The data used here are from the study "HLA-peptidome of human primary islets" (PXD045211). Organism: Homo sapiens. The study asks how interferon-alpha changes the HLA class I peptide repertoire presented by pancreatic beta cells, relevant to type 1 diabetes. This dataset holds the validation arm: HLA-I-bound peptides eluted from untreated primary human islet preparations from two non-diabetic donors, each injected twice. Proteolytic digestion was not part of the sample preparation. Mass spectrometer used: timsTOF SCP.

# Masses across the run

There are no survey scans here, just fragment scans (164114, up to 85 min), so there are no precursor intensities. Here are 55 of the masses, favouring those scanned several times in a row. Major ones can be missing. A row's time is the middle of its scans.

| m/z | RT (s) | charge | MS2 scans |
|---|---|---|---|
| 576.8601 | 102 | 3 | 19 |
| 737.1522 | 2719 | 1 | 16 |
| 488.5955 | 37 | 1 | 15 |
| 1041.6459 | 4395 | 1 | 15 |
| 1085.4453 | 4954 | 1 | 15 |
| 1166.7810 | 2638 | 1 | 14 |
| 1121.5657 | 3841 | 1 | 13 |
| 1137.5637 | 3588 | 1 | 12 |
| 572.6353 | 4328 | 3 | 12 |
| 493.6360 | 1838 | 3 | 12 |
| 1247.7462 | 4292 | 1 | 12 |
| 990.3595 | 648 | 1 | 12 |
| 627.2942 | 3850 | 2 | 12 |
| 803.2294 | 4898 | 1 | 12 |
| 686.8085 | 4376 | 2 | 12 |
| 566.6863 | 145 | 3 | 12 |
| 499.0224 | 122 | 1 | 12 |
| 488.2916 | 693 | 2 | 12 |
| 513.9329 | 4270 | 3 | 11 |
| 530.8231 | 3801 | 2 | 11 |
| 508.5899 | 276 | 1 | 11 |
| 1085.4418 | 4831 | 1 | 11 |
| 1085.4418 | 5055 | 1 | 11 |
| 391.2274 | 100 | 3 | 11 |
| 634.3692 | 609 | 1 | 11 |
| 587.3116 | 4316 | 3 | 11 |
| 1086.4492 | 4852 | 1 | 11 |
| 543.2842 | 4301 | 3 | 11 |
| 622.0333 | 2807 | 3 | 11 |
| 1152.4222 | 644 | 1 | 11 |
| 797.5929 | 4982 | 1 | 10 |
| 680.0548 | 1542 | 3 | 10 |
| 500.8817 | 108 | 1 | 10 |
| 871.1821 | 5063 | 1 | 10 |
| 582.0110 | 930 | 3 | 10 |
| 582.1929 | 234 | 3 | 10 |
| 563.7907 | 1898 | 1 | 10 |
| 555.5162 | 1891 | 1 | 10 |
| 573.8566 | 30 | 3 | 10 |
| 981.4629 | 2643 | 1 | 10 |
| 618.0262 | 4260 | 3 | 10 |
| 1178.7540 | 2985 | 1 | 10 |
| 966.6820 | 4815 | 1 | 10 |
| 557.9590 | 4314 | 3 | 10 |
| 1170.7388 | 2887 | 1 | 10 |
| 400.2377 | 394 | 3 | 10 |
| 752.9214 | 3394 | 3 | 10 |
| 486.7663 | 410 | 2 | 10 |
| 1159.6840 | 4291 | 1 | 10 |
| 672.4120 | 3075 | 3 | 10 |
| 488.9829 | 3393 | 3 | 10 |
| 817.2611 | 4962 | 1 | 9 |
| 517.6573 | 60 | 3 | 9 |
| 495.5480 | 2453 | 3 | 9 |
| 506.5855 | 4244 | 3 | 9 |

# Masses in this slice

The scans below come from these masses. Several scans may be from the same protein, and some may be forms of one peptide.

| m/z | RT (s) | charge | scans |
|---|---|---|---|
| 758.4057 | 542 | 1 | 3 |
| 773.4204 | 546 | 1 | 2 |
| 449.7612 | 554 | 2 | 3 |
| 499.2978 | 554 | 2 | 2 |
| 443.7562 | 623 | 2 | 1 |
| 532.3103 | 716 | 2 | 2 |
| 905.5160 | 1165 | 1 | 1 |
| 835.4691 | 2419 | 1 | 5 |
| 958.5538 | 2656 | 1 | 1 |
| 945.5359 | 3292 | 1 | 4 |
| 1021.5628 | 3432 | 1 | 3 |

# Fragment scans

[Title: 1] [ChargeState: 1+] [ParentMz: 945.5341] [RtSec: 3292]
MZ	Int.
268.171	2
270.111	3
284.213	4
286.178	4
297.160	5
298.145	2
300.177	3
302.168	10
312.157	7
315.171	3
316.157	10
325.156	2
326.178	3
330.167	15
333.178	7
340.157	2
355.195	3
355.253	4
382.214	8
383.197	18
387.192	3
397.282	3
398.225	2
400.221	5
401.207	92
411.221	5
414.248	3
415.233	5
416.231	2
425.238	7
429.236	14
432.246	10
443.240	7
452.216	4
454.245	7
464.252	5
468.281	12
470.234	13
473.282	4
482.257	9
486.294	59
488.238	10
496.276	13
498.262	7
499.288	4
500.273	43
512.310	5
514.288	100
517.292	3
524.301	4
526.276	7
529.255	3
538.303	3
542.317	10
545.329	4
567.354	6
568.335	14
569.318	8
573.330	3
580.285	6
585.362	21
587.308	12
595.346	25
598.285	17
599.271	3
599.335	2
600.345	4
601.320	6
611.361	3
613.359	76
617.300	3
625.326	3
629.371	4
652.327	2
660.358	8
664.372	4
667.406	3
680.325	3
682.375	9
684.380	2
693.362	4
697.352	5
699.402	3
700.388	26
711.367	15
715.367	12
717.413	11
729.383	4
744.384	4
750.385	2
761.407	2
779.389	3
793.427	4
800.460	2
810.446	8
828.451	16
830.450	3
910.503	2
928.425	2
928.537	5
Candidate sequences:
#1 ALTDIVSQV | 95%
Protein: Serine/threonine-protein kinase PAK 6 (PAK6, Q9NQU5)
Ions assigned:
286.178	b3
312.157	int LTD-H2O
315.171	y3-H2O
330.167	int LTD
333.178	y3
383.197	b4-H2O
401.207	b4
429.236	int TDIV
432.246	y4
486.294	a5
496.276	b5-H2O
514.288	b5
545.329	y5
585.362	a6
595.346	b6-H2O
613.359	b6
660.358	y6
682.375	b7-H2O
700.388	b7
744.384	y7-NH3
761.407	y7
800.460	a8
810.446	b8-H2O
828.451	b8

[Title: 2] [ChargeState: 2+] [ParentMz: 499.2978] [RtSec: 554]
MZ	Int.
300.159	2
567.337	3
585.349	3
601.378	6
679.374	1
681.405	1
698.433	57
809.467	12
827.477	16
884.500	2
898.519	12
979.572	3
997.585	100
Candidate sequences:
#1 VAEPGQRKI | 99%
Protein: Pumilio homolog 1 (PUM1, Q14671)
Ions assigned:
300.159	b3
567.337	int PGQRK
601.378	y5
681.405	y6-NH3
698.433	y6
809.467	y7-H2O
827.477	y7
898.519	y8
997.585	precursor

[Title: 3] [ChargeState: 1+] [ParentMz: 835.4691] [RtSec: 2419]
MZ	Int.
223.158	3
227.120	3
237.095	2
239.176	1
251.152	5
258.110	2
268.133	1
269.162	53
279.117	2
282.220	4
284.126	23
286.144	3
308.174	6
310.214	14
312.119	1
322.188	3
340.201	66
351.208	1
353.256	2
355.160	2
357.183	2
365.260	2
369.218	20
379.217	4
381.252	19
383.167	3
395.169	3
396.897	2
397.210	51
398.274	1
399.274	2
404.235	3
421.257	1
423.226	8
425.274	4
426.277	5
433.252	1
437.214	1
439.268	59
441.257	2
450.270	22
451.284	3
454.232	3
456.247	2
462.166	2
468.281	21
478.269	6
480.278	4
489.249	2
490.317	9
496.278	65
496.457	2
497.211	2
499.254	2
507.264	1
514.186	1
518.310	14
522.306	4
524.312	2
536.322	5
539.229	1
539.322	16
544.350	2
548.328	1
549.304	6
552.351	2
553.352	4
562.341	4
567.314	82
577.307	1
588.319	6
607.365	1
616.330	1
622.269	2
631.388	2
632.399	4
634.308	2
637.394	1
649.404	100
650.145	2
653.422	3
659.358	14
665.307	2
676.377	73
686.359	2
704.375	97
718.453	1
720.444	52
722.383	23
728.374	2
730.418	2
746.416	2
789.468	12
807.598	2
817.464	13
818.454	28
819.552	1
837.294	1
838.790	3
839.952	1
Candidate sequences:
#1 DAPIVAHL | 99%
Protein: Carnitine O-palmitoyltransferase 1, liver isoform (CPT1A, P50416)
Ions assigned:
251.152	y2-H2O
269.162	y2
284.126	b3
308.174	int VAH
310.214	int PIV
322.188	y3-H2O
340.201	y3
369.218	a4
381.252	int APIV
397.210	b4
421.257	y4-H2O
439.268	y4
468.281	a5
478.269	b5-H2O
496.278	b5
518.310	int PIVAH
539.322	a6
549.304	b6-H2O
552.351	y5
567.314	b6
649.404	y6
676.377	a7
686.359	b7-H2O
704.375	b7
720.444	y7
817.464	precursor-H2O

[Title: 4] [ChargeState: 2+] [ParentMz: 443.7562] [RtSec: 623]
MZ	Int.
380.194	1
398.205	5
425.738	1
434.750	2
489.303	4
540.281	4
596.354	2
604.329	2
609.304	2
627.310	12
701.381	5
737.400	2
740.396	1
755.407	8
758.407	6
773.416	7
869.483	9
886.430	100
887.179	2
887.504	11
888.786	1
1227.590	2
Candidate sequences:
#1 KGPDAASKL | 99%
Protein: 26S proteasome regulatory subunit 4 (PSMC1, P62191)
Ions assigned:
380.194	b4-H2O
398.205	b4
434.750	precursor-H2O²⁺
489.303	y5
540.281	b6
604.329	y6
609.304	b7-H2O
627.310	b7
701.381	y7
737.400	b8-H2O
740.396	y8-H2O
755.407	b8
758.407	y8

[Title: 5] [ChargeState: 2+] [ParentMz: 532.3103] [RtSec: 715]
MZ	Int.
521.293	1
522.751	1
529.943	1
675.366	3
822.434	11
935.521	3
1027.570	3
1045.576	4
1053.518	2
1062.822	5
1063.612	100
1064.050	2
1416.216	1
Candidate sequences:
#1 KIFSGRKPM | 90%
Protein: Carnitine O-palmitoyltransferase 1, liver isoform (CPT1A, P50416)
Ions assigned:
675.366	y6
822.434	y7
935.521	y8
1063.612	precursor

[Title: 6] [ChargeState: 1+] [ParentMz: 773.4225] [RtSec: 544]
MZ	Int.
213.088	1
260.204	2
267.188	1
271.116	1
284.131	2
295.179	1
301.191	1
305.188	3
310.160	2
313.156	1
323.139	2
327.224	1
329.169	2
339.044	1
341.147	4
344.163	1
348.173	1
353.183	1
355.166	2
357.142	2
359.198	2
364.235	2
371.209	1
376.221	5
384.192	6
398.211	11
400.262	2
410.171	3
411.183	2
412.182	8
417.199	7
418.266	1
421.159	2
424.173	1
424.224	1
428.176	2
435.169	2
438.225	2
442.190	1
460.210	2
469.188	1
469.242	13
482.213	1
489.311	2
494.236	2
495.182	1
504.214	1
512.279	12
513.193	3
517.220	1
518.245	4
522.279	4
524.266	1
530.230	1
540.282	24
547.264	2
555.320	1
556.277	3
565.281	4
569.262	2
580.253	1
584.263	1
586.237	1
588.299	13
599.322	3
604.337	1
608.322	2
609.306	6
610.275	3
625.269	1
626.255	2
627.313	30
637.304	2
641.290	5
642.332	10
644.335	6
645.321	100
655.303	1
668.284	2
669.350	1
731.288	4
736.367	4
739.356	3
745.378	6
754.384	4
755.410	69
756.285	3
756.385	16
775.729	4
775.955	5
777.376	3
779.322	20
Relative to scan 4, the neutral mass is about 113.08 Da lighter. Recurring here: that scan's b4, b6 and b7. Shifted by that mass: scan 4's y5 to 376.221 (y4 here), y7 to 588.299 (y6 here), y8 to 645.321 (y7 here).
Candidate sequences:
#1 KGPDAASK | 99%
Protein: 26S proteasome regulatory subunit 4 (PSMC1, P62191)
Ions assigned:
213.088	int PD
305.188	y3
341.147	int GPDA
355.166	int PDAA
359.198	y4-NH3
376.221	y4
398.211	b4
442.190	int PDAAS
469.242	b5
512.279	a6
522.279	b6-H2O
540.282	b6
588.299	y6
599.322	a7
609.306	b7-H2O
610.275	b7-NH3
627.313	b7
645.321	y7
755.410	precursor-H2O
756.385	precursor-NH3

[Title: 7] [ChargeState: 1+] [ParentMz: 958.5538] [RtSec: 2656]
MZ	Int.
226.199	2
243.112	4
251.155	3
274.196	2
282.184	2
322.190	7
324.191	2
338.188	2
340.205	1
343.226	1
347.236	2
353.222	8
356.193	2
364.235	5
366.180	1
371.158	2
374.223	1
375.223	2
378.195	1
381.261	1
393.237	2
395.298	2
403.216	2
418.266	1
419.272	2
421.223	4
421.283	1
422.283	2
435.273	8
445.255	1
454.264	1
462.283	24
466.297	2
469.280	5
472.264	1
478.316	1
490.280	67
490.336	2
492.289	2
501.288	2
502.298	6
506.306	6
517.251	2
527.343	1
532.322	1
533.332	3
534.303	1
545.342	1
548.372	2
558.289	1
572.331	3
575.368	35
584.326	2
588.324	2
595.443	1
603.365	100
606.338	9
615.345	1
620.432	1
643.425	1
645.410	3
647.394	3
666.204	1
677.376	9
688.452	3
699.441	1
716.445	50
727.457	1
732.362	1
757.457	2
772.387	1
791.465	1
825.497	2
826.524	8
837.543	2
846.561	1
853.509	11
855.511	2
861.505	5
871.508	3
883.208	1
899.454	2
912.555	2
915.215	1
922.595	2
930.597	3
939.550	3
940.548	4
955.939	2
Candidate sequences:
#1 PAIAHLIHS | 99%
Protein: Probable serine carboxypeptidase CPVL (CPVL, Q9H3G5)
Ions assigned:
243.112	y2
251.155	int HL
282.184	b3
322.190	int IAH
338.188	y3-H2O
353.222	b4
356.193	y3
364.235	int HLI
435.273	int IAHL
462.283	a5
469.280	y4
472.264	b5-H2O
490.280	b5
575.368	a6
588.324	y5-H2O
603.365	b6
606.338	y5
677.376	y6
688.452	a7
716.445	b7
853.509	b8
861.505	y8
940.548	precursor-H2O

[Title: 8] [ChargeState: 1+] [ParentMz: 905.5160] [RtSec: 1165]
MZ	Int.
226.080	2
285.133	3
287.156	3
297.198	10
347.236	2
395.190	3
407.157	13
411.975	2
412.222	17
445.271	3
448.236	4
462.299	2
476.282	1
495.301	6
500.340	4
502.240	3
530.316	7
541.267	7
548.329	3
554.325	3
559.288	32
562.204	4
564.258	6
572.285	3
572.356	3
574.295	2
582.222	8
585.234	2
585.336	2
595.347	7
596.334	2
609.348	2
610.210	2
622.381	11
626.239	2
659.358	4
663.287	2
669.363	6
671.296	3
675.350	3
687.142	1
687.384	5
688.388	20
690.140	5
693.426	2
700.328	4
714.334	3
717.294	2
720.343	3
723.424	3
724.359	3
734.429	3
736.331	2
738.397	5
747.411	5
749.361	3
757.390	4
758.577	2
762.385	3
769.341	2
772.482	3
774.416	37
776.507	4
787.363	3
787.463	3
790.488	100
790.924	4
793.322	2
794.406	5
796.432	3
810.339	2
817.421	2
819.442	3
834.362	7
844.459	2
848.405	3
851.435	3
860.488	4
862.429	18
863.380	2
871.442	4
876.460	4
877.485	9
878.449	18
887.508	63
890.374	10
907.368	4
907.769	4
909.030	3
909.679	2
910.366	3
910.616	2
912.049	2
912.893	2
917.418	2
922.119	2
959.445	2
Candidate sequences:
#1 DPAKFKSI | 99%
Protein: Phosphatidylinositol transfer protein alpha isoform (PITPNA, Q00169)
Ions assigned:
297.198	int PAK
347.236	y3
395.190	b4-NH3
412.222	b4
476.282	y4-H2O
541.267	b5-H2O
559.288	b5
572.356	int PAKFK
622.381	y5
669.363	b6-H2O
687.384	b6
693.426	y6
757.390	b7-NH3
772.482	y7-H2O
774.416	b7
790.488	y7
887.508	precursor-H2O

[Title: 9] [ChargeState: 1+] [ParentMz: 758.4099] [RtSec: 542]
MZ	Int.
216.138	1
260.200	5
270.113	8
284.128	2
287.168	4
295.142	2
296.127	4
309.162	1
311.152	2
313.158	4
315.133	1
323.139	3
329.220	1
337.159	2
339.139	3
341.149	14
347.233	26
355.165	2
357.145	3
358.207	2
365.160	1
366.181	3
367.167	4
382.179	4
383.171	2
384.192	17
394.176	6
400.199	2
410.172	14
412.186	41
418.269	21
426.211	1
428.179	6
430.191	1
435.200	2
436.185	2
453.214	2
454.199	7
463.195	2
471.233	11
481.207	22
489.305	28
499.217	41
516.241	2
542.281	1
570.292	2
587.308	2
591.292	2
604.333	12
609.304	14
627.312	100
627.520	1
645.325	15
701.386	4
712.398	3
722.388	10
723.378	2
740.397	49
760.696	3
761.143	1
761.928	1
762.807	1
Relative to scan 4, the neutral mass is about 128.10 Da lighter. Shared peaks include that scan's y5, y6 and y7. Shifted by that mass: scan 4's b4 to 270.113 (b3 here), b6 to 412.186 (b5 here), b7 to 499.217 (b6 here), b8 to 627.312 (b7 here).
Candidate sequences:
#1 GPDAASKL | 99%
Protein: 26S proteasome regulatory subunit 4 (PSMC1, P62191)
Ions assigned:
216.138	int SK
260.200	y2
270.113	b3
284.128	int PDA
287.168	int ASK
313.158	a4
323.139	b4-H2O
329.220	y3-H2O
341.149	b4
347.233	y3
355.165	int PDAA
358.207	int AASK
384.192	a5
394.176	b5-H2O
412.186	b5
418.269	y4
481.207	b6-H2O
489.305	y5
499.217	b6
570.292	int PDAASK
587.308	y6-NH3
604.333	y6
609.304	b7-H2O
627.312	b7
701.386	y7
740.397	precursor-H2O

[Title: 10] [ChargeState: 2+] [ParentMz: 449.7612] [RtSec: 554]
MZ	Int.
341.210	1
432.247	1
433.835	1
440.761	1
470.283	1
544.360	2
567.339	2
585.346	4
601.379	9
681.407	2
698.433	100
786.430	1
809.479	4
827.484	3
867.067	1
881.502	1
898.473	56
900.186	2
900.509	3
Against scan 2, this peptide measures about 99.07 Da lighter. The peaks in common include that scan's y5, y6 and y7.
Candidate sequences:
#1 AEPGQRKI | 99%
Protein: Pumilio homolog 1 (PUM1, Q14671)
Ions assigned:
341.210	y6-NH3²⁺
440.761	precursor-H2O²⁺
470.283	int GQRK
544.360	y4
567.339	int PGQRK
601.379	y5
681.407	y6-NH3
698.433	y6
809.479	y7-H2O
827.484	y7

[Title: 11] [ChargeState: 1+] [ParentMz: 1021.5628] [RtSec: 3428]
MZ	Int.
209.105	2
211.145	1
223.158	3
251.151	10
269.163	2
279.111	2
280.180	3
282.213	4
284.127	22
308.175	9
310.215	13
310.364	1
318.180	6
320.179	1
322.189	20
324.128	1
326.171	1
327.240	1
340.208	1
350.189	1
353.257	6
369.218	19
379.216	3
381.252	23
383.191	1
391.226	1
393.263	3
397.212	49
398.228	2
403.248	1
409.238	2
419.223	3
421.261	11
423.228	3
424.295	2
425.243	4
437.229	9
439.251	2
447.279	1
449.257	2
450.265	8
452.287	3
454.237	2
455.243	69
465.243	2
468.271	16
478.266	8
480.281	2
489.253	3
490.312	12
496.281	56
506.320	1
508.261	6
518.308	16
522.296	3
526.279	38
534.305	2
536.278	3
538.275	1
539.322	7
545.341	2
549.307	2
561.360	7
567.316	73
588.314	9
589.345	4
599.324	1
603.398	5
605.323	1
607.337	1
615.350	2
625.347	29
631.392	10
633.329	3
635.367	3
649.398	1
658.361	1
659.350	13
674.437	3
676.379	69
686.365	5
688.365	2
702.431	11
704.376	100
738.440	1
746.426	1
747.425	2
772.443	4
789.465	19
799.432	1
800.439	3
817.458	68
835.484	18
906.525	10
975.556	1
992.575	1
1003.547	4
Relative to scan 3, this peptide measures about 186.09 Da heavier. The peaks in common include that scan's b3, b4, b5, b6 and b7. Moved by the same mass: that scan's y4 to 625.347 (y5 here), y5 to 738.440 (y6 here), y6 to 835.484 (y7 here), y7 to 906.525 (y8 here).
Candidate sequences:
#1 DAPIVAHLW | 99%
Protein: Carnitine O-palmitoyltransferase 1, liver isoform (CPT1A, P50416)
Ions assigned:
209.105	int AH
211.145	int PI
223.158	int HL-CO
251.151	int HL
284.127	b3
308.175	int VAH
310.215	int PIV
318.180	y2
322.189	int AHL
369.218	a4
381.252	int APIV
397.212	b4
421.261	int IVAH
437.229	y3-H2O
455.243	y3
478.266	b5-H2O
496.281	b5
518.308	int PIVAH
526.279	y4
539.322	a6
549.307	b6-H2O
567.316	b6
625.347	y5
631.392	int PIVAHL
676.379	a7
686.365	b7-H2O
704.376	b7
738.440	y6
789.465	a8
817.458	b8
835.484	y7
906.525	y8
1003.547	precursor-H2O

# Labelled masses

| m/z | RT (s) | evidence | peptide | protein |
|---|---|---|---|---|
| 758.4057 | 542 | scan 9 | GPDAASKL | PSMC1 |
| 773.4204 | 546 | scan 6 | KGPDAASK | PSMC1 |
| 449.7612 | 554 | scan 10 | AEPGQRKI | PUM1 |
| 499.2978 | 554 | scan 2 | VAEPGQRKI | PUM1 |
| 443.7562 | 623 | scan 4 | KGPDAASKL | PSMC1 |
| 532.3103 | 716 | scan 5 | KIFSGRKPM | CPT1A |
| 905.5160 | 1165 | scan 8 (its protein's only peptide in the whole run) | DPAKFKSI | PITPNA (rests on one peptide) |
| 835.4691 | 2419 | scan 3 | DAPIVAHL | CPT1A |
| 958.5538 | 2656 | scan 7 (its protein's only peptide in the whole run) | PAIAHLIHS | CPVL (rests on one peptide) |
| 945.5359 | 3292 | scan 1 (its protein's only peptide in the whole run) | ALTDIVSQV | PAK6 (rests on one peptide) |
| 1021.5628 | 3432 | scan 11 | DAPIVAHLW | CPT1A |

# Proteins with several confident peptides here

- Scans 2 and 10: 2 peptides of Pumilio homolog 1 (PUM1, Q14671). These scans cover residues 1131-1139 of its 1186 residues.
- Scans 3, 5 and 11: 3 peptides of Carnitine O-palmitoyltransferase 1, liver isoform (CPT1A, P50416). These scans cover residues 155-163 and 477-485 of its 773 residues.
- Scans 4, 6 and 9: 3 peptides of 26S proteasome regulatory subunit 4 (PSMC1, P62191). These scans cover residues 41-49 of its 440 residues.